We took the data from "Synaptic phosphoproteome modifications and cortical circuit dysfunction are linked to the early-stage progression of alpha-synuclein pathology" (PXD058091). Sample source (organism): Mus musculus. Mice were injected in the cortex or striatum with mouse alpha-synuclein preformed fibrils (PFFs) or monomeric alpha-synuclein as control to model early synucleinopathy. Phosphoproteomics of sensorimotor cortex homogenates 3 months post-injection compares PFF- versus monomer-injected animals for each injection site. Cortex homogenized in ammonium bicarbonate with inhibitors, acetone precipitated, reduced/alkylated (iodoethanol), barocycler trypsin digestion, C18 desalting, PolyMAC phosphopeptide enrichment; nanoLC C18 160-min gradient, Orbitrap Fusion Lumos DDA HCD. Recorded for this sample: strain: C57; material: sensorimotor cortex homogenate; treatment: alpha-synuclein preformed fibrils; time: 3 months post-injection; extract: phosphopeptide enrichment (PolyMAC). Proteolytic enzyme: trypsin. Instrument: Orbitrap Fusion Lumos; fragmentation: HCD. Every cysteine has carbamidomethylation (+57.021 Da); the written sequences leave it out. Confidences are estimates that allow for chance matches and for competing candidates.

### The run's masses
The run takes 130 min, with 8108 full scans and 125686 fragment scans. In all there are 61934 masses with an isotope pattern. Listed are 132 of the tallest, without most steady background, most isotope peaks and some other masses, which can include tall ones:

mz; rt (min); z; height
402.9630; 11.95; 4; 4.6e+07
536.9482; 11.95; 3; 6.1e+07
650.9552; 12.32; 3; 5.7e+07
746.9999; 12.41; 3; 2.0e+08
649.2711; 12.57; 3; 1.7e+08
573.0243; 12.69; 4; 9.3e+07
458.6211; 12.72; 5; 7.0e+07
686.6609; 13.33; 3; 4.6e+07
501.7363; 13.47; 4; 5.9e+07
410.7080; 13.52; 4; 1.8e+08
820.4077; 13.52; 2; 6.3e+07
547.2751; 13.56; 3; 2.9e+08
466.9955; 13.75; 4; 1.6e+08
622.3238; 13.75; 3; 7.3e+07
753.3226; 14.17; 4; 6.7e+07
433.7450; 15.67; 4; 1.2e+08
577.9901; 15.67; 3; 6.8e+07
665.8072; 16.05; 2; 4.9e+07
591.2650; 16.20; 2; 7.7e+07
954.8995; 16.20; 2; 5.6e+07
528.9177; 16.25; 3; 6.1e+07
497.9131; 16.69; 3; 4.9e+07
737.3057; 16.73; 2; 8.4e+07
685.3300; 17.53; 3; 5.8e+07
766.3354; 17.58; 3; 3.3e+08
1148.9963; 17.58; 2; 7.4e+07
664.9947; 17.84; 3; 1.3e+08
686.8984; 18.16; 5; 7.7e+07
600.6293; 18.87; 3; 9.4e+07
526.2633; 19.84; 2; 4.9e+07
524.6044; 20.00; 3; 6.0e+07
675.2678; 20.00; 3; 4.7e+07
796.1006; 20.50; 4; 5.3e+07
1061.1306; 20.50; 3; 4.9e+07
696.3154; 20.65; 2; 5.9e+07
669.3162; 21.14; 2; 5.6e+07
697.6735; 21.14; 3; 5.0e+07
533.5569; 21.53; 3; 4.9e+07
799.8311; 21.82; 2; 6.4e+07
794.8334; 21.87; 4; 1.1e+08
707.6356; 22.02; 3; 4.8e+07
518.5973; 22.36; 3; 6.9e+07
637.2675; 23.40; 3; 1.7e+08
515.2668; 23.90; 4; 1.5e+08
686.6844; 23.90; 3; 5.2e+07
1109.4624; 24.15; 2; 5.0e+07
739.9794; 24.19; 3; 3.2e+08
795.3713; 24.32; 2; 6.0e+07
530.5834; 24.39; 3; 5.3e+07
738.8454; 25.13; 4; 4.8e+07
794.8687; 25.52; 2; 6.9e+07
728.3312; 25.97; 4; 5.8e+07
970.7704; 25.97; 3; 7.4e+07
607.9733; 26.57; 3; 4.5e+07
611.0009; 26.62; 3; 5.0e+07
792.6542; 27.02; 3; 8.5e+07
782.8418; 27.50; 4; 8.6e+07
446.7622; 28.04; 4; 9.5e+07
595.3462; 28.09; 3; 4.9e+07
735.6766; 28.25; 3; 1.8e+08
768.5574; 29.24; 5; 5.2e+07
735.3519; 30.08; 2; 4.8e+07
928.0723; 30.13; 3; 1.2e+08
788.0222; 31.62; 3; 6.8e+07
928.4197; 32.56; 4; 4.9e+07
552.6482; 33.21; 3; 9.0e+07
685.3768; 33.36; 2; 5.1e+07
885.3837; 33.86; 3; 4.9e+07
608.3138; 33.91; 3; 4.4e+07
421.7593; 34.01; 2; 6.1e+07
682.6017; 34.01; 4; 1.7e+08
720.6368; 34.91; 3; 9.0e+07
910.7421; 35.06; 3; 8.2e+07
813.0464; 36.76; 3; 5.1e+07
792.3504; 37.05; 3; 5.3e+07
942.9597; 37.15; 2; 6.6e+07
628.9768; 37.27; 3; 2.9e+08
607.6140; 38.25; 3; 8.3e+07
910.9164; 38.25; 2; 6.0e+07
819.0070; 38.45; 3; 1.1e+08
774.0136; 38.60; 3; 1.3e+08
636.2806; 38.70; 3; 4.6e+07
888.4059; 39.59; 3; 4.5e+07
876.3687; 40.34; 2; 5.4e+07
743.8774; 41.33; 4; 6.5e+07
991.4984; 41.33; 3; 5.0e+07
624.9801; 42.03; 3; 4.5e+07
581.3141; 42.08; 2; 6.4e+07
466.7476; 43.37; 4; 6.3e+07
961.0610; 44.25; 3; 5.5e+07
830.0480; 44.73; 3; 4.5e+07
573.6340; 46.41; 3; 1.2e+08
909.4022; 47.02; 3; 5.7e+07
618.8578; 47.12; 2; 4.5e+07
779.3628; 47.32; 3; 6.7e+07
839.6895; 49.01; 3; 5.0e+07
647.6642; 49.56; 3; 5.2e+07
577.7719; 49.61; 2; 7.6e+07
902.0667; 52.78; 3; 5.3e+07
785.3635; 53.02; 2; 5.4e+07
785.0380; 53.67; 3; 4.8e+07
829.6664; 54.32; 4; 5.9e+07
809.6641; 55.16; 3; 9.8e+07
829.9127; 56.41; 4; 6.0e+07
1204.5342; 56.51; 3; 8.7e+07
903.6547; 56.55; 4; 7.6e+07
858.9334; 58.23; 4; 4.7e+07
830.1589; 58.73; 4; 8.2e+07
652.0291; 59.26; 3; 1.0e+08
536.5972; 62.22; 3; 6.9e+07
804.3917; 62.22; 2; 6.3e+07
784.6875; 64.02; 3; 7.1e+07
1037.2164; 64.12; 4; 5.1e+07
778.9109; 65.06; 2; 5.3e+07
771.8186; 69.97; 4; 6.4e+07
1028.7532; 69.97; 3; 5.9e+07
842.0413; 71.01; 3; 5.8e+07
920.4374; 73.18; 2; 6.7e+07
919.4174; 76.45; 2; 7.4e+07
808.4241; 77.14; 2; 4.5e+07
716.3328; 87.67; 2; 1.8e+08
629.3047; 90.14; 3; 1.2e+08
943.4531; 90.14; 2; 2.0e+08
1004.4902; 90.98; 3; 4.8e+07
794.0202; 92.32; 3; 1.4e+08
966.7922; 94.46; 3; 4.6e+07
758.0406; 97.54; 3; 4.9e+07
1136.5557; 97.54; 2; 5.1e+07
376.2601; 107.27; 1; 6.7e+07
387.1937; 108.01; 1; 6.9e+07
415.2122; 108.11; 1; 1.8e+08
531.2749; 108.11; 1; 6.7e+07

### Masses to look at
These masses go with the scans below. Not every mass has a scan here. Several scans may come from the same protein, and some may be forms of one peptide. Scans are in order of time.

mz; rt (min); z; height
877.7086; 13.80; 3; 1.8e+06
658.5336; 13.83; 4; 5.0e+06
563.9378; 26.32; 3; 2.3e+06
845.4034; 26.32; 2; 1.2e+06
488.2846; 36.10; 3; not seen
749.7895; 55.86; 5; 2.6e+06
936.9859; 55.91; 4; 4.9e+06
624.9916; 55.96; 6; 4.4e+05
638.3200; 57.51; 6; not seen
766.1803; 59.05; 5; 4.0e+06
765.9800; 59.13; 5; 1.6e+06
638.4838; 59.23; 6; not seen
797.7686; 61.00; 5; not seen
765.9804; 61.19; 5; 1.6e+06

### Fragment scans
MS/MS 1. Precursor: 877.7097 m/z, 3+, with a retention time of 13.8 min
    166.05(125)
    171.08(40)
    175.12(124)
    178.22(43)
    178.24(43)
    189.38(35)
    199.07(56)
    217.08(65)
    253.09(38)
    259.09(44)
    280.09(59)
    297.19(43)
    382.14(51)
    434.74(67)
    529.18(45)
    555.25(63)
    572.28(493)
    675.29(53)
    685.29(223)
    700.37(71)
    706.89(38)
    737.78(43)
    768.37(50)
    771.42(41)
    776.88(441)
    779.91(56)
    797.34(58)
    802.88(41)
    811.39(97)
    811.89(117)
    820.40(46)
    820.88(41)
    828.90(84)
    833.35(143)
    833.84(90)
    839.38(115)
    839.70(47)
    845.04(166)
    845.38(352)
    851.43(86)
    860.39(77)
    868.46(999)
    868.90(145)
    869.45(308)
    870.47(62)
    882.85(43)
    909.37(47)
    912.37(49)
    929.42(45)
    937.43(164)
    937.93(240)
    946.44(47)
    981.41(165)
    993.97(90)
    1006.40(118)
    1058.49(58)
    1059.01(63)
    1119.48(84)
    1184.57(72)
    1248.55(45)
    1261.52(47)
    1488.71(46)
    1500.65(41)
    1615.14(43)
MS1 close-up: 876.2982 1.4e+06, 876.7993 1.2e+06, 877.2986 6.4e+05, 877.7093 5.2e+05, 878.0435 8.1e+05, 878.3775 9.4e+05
ID: GGSSEELHDS[+79.9663]PRDNSDPAKPGNER [0.99]
Source protein: Hepatoma-derived growth factor-related protein 2 (Hdgfl2, Q3UMU9)
Assignments:
- 175.12: y1
- 572.28: y5
- 700.37: y6
- 771.42: y7
- 868.46: y8
- 434.74: y8^2
- 1184.57: y11
- 776.88: y14^2
- 797.34: b8
- 912.37: b9
- 555.25: y5-NH3
- 851.43: y8-NH3
- 768.37: y14-NH3^2
- 811.39: y15-H3PO4^2
- 868.90: y16-H3PO4^2
- 909.37: y16-NH3^2
- 937.43: y17-H3PO4^2
- 993.97: y18-H3PO4^2
- 675.29: b13-H3PO4^2
- 833.35: b16-H3PO4^2
- 845.04: p-H3PO4^3
- 199.07: internal SE-H2O
- 217.08: internal SE
- 253.09: internal HD
- 259.09: internal EE
- 297.19: internal PAK
- 685.29: internal PRDNSD
- 811.89: y15-H3PO4^2 iso1
- 845.38: p-H3PO4^3 iso1
- 937.93: y17-H3PO4^2 iso1

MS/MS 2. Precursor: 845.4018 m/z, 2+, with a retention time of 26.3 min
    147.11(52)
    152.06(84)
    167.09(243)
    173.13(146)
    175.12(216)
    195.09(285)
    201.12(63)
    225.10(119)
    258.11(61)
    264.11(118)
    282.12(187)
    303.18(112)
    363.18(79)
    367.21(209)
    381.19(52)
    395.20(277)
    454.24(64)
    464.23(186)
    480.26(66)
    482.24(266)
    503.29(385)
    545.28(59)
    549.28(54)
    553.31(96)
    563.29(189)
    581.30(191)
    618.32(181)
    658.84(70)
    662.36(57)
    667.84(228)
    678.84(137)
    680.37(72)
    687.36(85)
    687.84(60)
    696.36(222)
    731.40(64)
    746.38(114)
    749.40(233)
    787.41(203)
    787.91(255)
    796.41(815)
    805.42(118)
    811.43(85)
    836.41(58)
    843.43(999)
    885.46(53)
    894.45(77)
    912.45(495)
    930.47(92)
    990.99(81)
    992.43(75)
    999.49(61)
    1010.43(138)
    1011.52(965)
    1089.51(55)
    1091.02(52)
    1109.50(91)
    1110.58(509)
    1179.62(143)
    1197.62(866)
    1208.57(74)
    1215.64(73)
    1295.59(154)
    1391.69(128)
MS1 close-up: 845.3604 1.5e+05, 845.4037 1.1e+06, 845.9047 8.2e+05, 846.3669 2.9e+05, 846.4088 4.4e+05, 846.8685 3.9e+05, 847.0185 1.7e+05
ID: TVGHSVVS[+79.9663]PQDTVQR [0.99]
Source protein: Phosphomannomutase 1 (Pmm1, O35621)
Assignments:
- 175.12: y1
- 303.18: y2
- 503.29: y4
- 618.32: y5
- 746.38: y6
- 843.43: y7
- 1010.43: y8
- 1109.50: y9
- 1208.57: y10
- 1295.59: y11
- 201.12: b2
- 395.20: b4
- 482.24: b5
- 581.30: b6
- 680.37: b7
- 912.45: y8-H3PO4
- 992.43: y8-H2O
- 1011.52: y9-H3PO4
- 1110.58: y10-H3PO4
- 1197.62: y11-H3PO4
- 667.84: y12-H3PO4^2
- 696.36: y13-H3PO4^2
- 464.23: b5-H2O
- 563.29: b6-H2O
- 662.36: b7-H2O
- 749.40: b8-H3PO4
- 173.13: a2
- 367.21: a4
- 454.24: a5
- 553.31: a6
- 796.41: p-H3PO4^2
- 167.09: internal GH-CO
- 195.09: internal GH
- 225.10: internal HS
- 264.11: internal GHS-H2O
- 282.12: internal GHS

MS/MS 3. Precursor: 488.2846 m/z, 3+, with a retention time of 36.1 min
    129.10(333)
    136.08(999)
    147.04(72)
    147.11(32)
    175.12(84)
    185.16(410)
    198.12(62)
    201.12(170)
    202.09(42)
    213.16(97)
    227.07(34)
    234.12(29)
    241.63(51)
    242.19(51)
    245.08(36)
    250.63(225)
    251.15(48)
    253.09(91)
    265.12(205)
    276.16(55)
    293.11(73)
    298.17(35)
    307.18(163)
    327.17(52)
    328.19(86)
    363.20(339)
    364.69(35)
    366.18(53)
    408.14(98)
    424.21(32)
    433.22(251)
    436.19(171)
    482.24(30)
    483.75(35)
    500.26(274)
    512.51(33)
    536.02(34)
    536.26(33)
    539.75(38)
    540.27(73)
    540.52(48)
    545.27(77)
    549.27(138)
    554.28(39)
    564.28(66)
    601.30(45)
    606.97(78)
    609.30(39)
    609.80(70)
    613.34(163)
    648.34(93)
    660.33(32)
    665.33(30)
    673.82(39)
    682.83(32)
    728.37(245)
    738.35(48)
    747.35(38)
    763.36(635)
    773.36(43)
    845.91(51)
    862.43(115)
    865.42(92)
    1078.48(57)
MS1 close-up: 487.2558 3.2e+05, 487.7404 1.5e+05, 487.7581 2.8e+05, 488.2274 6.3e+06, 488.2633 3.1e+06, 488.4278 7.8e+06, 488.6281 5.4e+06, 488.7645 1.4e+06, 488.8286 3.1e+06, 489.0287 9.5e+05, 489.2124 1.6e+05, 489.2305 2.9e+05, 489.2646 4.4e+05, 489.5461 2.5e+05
ID: not identified
Part of the spectrum fits: LVDVICEK (2+), giving y1 147.11, b2 213.16, b3 328.19, y3 436.19, y4 549.27, y5 648.34, y6 763.36, y7 862.43

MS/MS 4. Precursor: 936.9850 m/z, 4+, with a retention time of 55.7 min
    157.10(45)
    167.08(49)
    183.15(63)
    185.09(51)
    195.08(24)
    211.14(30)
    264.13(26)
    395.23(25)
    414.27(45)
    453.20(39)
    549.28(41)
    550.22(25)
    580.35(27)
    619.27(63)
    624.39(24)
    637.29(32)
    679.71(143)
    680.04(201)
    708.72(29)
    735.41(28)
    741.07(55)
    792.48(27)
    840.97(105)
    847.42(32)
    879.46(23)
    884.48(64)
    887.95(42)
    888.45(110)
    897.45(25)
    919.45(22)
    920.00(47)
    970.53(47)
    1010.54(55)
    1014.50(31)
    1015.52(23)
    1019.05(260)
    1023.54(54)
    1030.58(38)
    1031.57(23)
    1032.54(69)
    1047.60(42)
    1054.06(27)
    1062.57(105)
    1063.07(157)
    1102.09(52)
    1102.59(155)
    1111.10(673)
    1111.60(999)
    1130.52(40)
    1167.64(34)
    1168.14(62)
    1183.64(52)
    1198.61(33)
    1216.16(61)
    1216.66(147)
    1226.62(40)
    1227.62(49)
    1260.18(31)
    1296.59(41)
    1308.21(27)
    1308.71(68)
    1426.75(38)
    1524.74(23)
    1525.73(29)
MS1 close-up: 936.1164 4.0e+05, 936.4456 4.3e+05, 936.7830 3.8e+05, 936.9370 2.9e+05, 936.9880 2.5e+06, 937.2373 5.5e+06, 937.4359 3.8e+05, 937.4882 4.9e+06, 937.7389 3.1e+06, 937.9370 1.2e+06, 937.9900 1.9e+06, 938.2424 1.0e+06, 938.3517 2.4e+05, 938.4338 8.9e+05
ID: IAKTPS[+79.9663]PPEEPSPLPSPTASPNHTLAPASPAPVRPR [0.85]
Source protein: Amphiphysin (Amph, Q7TQF7)
Assignments:
- 624.39: y5
- 1047.60: y10
- 840.97: y16^2
- 884.48: y17^2
- 920.00: y18^2
- 970.53: y19^2
- 1019.05: y20^2
- 679.71: y20^3
- 1062.57: y21^2
- 708.72: y21^3
- 1111.10: y22^2
- 741.07: y22^3
- 1167.64: y23^2
- 1216.16: y24^2
- 1308.21: y26^2
- 414.27: b4
- 1130.52: b10
- 1524.74: b14
- 1525.73: b30^2
- 1030.58: y10-NH3
- 1010.54: y20-NH3^2
- 1054.06: y21-NH3^2
- 1102.09: y22-H2O^2
- 1102.59: y22-NH3^2
- 580.35: b6-H3PO4
- 1032.54: b10-H3PO4
- 1296.59: b12-H2O
- 1426.75: b14-H3PO4
- 157.10: internal PS-CO
- 167.08: internal PS-H2O
- 183.15: internal PL-CO
- 185.09: internal PS
- 211.14: internal PL
- 395.23: internal PSPL
- 453.20: internal PPEE
- 637.29: internal PPEEPS
- 680.04: y20^3 iso1
- 1063.07: y21^2 iso1
- 1111.60: y22^2 iso1
- 1168.14: y23^2 iso1
- 1216.66: y24^2 iso1
- 1308.71: y26^2 iso1

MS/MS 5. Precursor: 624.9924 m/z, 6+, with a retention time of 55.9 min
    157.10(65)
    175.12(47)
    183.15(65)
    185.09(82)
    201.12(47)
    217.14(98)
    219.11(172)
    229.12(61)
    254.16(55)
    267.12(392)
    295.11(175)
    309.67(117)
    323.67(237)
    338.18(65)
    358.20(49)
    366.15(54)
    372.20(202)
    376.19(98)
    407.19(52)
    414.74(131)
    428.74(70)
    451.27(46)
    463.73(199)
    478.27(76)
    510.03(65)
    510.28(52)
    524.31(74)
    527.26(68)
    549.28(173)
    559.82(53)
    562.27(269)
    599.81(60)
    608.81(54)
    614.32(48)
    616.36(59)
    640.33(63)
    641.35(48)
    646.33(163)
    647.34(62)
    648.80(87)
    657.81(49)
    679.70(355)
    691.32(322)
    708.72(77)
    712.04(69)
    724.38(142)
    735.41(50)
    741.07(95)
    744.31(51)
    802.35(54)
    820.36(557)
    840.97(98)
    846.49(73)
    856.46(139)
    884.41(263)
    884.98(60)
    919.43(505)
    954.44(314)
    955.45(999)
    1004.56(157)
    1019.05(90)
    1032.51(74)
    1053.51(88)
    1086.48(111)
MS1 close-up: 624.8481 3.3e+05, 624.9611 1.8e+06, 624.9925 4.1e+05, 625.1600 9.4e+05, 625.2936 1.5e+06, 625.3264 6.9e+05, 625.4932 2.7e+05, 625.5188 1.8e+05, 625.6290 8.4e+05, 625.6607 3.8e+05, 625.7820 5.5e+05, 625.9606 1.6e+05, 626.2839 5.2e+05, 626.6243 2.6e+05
ID: IAKTPS[+79.9663]PPEEPSPLPSPTASPNHTLAPASPAPVRPR [0.45]; IAKT[+79.9663]PSPPEEPSPLPSPTASPNHTLAPASPAPVRPR [0.30]; IAKTPSPPEEPS[+79.9663]PLPSPTASPNHTLAPASPAPVRPR [0.10]
The peaks do not settle the modification site.
Source protein: Amphiphysin (Amph, Q7TQF7)
Assignments under the best match:
- 175.12: y1
- 524.31: y10^2
- 559.82: y11^2
- 616.36: y12^2
- 840.97: y16^2
- 1019.05: y20^2
- 679.70: y20^3
- 708.72: y21^3
- 741.07: y22^3
- 254.16: y2-H2O
- 608.81: b12-H3PO4^2
- 648.80: b12-H2O^2
Probable co-eluting peptide: YMACCLLYR (2+), giving b2 295.11, y2 338.18, b3 366.15, y3 451.27, y5 724.38, y6 884.41, y7 955.45, y8 1086.48

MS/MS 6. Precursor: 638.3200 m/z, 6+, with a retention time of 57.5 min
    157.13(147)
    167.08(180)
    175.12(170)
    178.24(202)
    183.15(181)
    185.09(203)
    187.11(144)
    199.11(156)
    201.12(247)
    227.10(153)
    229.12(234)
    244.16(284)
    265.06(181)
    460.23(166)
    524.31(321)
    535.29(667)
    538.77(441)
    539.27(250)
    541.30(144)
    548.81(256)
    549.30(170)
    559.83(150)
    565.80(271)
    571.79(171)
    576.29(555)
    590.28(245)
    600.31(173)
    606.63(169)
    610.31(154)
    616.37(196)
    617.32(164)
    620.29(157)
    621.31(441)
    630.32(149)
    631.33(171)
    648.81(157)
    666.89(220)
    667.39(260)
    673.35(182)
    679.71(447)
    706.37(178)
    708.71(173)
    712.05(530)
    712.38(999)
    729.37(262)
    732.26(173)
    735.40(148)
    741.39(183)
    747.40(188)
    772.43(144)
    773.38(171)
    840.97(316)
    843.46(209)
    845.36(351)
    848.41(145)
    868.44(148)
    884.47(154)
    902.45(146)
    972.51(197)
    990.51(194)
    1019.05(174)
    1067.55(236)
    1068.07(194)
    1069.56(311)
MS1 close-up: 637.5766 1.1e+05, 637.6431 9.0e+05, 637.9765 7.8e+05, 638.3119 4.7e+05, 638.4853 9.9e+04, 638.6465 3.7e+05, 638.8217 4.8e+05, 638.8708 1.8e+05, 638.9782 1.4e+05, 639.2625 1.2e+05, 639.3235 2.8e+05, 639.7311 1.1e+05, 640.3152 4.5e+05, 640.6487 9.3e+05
ID: IAKTPS[+79.9663]PPEEPSPLPS[+79.9663]PTASPNHTLAPASPAPVRPR [0.15]; IAKT[+79.9663]PS[+79.9663]PPEEPSPLPSPTASPNHTLAPASPAPVRPR [0.10]; IAKTPS[+79.9663]PPEEPS[+79.9663]PLPSPTASPNHTLAPASPAPVRPR [0.10]; IAKT[+79.9663]PSPPEEPSPLPS[+79.9663]PTASPNHTLAPASPAPVRPR [0.10]
The peaks do not settle the modification site.
Source protein: Amphiphysin (Amph, Q7TQF7), if the peptide is right
Assignments under the best match:
- 175.12: y1
- 524.31: y10^2
- 559.83: y11^2
- 616.37: y12^2
- 666.89: y13^2
- 840.97: y16^2
- 884.47: y17^2
- 1019.05: y20^2
- 679.71: y20^3
- 648.81: b12-H2O^2
- 157.13: a2
- 667.39: y13^2 iso1

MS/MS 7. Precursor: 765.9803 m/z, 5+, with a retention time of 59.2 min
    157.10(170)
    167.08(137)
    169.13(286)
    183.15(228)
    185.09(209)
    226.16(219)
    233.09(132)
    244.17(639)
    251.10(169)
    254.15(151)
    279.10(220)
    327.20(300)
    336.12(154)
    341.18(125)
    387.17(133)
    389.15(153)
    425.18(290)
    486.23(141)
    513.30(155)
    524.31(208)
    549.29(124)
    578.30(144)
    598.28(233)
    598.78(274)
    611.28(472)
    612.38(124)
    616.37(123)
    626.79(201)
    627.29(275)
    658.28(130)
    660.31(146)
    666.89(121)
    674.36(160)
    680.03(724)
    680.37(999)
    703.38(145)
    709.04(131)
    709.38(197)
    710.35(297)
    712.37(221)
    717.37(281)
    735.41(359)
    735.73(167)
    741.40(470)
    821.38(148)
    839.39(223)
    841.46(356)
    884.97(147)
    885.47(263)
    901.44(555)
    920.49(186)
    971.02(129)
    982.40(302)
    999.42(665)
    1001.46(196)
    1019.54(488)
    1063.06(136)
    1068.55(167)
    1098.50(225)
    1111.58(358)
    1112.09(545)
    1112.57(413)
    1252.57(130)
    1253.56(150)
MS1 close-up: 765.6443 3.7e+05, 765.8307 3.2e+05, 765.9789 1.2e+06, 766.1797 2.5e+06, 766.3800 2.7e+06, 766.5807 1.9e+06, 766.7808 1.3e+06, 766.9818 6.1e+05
ID: IAKT[+79.9663]PSPPEEPS[+79.9663]PLPSPTASPN[+0.9840]HTLAPASPAPVRPR [0.75]
Source protein: Amphiphysin (Amph, Q7TQF7), if the peptide is right
Assignments:
- 524.31: y10^2
- 616.37: y12^2
- 666.89: y13^2
- 735.41: y14^2
- 841.46: y16^2
- 884.97: y17^2
- 920.49: y18^2
- 971.02: y19^2
- 1019.54: y20^2
- 680.03: y20^3
- 1063.06: y21^2
- 709.04: y21^3
- 1111.58: y22^2
- 741.40: y22^3
- 1001.46: b9
- 660.31: b6-H2O
- 680.37: y20^3 iso1
- 709.38: y21^3 iso1
- 885.47: y17^2 iso1
- 1112.09: y22^2 iso1

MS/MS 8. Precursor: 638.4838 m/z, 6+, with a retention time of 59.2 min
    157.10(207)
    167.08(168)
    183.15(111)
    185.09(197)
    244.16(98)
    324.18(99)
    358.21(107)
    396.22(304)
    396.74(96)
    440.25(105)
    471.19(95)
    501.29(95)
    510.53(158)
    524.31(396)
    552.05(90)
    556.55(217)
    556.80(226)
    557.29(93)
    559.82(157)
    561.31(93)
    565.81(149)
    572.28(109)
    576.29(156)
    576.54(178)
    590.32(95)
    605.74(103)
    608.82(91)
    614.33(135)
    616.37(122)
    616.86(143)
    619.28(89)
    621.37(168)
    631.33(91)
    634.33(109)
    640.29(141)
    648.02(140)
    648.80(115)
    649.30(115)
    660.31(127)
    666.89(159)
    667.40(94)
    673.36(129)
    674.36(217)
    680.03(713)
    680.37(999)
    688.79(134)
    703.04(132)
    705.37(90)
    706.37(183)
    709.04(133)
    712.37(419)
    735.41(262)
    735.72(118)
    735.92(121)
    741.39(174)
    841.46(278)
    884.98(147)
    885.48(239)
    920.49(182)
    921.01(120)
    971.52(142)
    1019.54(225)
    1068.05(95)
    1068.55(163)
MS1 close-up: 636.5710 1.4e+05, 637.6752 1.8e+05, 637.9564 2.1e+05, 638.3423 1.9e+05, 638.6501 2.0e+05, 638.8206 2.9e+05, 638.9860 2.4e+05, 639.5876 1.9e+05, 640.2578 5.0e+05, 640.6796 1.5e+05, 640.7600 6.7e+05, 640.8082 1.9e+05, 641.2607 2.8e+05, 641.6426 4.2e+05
ID: IAKT[+79.9663]PS[+79.9663]PPEEPSPLPSPTASPN[+0.9840]HTLAPASPAPVRPR [0.90]
Source protein: Amphiphysin (Amph, Q7TQF7)
Assignments:
- 396.74: y7^2
- 440.25: y8^2
- 524.31: y10^2
- 559.82: y11^2
- 616.37: y12^2
- 666.89: y13^2
- 735.41: y14^2
- 841.46: y16^2
- 561.31: y16^3
- 884.98: y17^2
- 590.32: y17^3
- 920.49: y18^2
- 1019.54: y20^2
- 680.03: y20^3
- 709.04: y21^3
- 741.39: y22^3
- 605.74: b10^2
- 660.31: b6-H3PO4
- 648.80: b12-H3PO4^2
- 688.79: b12-H2O^2
- 649.30: b12-H3PO4^2 iso1
- 680.37: y20^3 iso1
- 885.48: y17^2 iso1

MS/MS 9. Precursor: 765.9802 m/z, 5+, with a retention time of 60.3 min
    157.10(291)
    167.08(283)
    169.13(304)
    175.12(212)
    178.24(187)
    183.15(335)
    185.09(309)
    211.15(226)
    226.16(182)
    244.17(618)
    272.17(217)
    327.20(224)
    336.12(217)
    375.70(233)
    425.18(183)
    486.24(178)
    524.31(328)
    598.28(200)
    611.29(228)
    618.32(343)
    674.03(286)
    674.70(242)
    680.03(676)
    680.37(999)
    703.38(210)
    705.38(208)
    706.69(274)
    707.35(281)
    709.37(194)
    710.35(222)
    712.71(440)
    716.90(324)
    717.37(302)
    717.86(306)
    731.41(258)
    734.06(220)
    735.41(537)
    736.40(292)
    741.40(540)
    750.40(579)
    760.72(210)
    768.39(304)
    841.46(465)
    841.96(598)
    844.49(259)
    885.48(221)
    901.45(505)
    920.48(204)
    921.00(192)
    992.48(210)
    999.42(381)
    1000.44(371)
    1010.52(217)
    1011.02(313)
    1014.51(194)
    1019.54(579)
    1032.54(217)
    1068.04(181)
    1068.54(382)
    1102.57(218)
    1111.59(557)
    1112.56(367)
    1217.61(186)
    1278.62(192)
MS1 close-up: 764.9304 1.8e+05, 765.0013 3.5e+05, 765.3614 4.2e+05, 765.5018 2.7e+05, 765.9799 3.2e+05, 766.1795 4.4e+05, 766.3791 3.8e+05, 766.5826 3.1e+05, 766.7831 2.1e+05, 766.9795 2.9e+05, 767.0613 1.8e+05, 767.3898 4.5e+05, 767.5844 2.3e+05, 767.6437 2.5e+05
ID: IAKT[+79.9663]PSPPEEPSPLPSPT[+79.9663]ASPN[+0.9840]HTLAPASPAPVRPR [0.35]
Source protein: Amphiphysin (Amph, Q7TQF7), if the peptide is right
Assignments:
- 175.12: y1
- 272.17: y2
- 524.31: y10^2
- 735.41: y14^2
- 841.46: y16^2
- 920.48: y18^2
- 706.69: y20^3
- 1102.57: y22-H3PO4^2
- 1032.54: b10-H3PO4
- 841.96: y16^2 iso1

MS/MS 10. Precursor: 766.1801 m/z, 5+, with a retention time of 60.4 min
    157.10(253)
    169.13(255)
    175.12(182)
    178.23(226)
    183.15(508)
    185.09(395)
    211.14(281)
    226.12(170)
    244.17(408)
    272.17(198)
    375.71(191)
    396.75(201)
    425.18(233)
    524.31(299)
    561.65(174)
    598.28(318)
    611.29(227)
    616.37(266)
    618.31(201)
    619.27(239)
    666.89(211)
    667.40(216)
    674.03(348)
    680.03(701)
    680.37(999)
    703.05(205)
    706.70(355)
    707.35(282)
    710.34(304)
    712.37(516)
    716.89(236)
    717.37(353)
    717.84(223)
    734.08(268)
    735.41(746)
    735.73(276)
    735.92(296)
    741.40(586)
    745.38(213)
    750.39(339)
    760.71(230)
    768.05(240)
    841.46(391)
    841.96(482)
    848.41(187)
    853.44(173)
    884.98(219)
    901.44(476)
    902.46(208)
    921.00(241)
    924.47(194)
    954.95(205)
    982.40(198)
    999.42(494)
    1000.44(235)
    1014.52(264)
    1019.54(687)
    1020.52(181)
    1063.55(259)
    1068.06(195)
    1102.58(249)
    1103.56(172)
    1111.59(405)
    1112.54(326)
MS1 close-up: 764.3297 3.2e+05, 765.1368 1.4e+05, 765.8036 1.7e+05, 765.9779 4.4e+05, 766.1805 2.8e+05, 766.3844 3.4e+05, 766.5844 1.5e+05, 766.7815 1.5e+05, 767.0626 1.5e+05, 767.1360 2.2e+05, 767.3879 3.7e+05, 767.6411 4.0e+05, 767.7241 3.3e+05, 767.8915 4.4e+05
ID: IAKTPS[+79.9663]PPEEPSPLPSPTAS[+79.9663]PN[+0.9840]HTLAPASPAPVRPR selected as M+1 [0.75]
Source protein: Amphiphysin (Amph, Q7TQF7), if the peptide is right
Assignments:
- 175.12: y1
- 272.17: y2
- 396.75: y7^2
- 524.31: y10^2
- 616.37: y12^2
- 666.89: y13^2
- 735.41: y14^2
- 841.46: y16^2
- 706.70: y20^3
- 768.05: y22^3
- 1102.58: y22-H3PO4^2
- 667.40: y13^2 iso1
- 841.96: y16^2 iso1

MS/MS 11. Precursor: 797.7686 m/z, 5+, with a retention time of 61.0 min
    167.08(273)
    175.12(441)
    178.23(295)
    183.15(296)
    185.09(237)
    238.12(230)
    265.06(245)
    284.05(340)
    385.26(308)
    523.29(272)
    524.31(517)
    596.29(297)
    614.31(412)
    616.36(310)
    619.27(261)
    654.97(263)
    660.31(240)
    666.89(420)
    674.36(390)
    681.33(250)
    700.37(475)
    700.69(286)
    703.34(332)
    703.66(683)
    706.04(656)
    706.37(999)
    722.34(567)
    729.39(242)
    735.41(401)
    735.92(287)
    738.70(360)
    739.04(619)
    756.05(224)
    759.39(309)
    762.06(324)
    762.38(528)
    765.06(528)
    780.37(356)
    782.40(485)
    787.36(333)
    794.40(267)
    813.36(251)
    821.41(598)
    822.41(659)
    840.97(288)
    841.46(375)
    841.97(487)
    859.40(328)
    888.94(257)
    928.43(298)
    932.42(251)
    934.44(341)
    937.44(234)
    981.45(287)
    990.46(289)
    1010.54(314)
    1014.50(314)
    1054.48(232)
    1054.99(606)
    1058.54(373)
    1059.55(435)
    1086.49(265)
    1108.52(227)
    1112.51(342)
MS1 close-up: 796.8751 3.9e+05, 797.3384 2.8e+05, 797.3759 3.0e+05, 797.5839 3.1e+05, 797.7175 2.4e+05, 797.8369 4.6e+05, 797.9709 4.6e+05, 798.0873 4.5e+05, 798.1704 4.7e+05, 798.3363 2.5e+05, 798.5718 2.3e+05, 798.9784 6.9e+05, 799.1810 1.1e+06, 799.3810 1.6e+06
ID: IAKT[+79.9663]PS[+79.9663]PPEEPSPLPS[+79.9663]PTAS[+79.9663]PNHTLAPASPAPVRPR [0.25]; IAKT[+79.9663]PS[+79.9663]PPEEPS[+79.9663]PLPSPTAS[+79.9663]PNHTLAPASPAPVRPR [0.25]; IAKT[+79.9663]PS[+79.9663]PPEEPS[+79.9663]PLPS[+79.9663]PTASPNHTLAPASPAPVRPR [0.20]
The peaks do not settle the modification site.
Source protein: Amphiphysin (Amph, Q7TQF7), if the peptide is right
Assignments under the best match:
- 175.12: y1
- 524.31: y10^2
- 616.36: y12^2
- 666.89: y13^2
- 735.41: y14^2
- 840.97: y16^2
- 706.37: y20^3
- 660.31: b6-H3PO4
- 1112.51: b10-H3PO4

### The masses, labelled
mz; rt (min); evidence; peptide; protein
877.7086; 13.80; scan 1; GGSSEELHDS[+79.9663]PRDNSDPAKPGNER; Hdgfl2
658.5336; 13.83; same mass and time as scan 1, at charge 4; GGSSEELHDS[+79.9663]PRDNSDPAKPGNER; Hdgfl2
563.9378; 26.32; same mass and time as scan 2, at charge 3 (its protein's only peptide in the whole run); TVGHSVVS[+79.9663]PQDTVQR; Pmm1 (rests on one peptide)
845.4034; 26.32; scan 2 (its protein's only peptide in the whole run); TVGHSVVS[+79.9663]PQDTVQR; Pmm1 (rests on one peptide)
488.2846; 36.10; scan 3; not assigned; -
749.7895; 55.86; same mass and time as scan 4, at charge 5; IAKTPS[+79.9663]PPEEPSPLPSPTASPNHTLAPASPAPVRPR; Amph
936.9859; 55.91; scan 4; IAKTPS[+79.9663]PPEEPSPLPSPTASPNHTLAPASPAPVRPR; Amph
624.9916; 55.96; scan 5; IAKTPS[+79.9663]PPEEPSPLPSPTASPNHTLAPASPAPVRPR (site uncertain); Amph
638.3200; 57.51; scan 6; IAKTPS[+79.9663]PPEEPSPLPS[+79.9663]PTASPNHTLAPASPAPVRPR (only a guess); Amph, if the peptide is right
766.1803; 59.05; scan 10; IAKTPS[+79.9663]PPEEPSPLPSPTAS[+79.9663]PN[+0.9840]HTLAPASPAPVRPR selected as M+1 (uncertain); Amph, if the peptide is right
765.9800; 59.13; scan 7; IAKT[+79.9663]PSPPEEPS[+79.9663]PLPSPTASPN[+0.9840]HTLAPASPAPVRPR (uncertain); Amph, if the peptide is right
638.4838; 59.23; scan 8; IAKT[+79.9663]PS[+79.9663]PPEEPSPLPSPTASPN[+0.9840]HTLAPASPAPVRPR; Amph
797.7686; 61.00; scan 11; IAKT[+79.9663]PS[+79.9663]PPEEPSPLPS[+79.9663]PTAS[+79.9663]PNHTLAPASPAPVRPR (only a guess); Amph, if the peptide is right
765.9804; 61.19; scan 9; IAKT[+79.9663]PSPPEEPSPLPSPT[+79.9663]ASPN[+0.9840]HTLAPASPAPVRPR (only a guess); Amph, if the peptide is right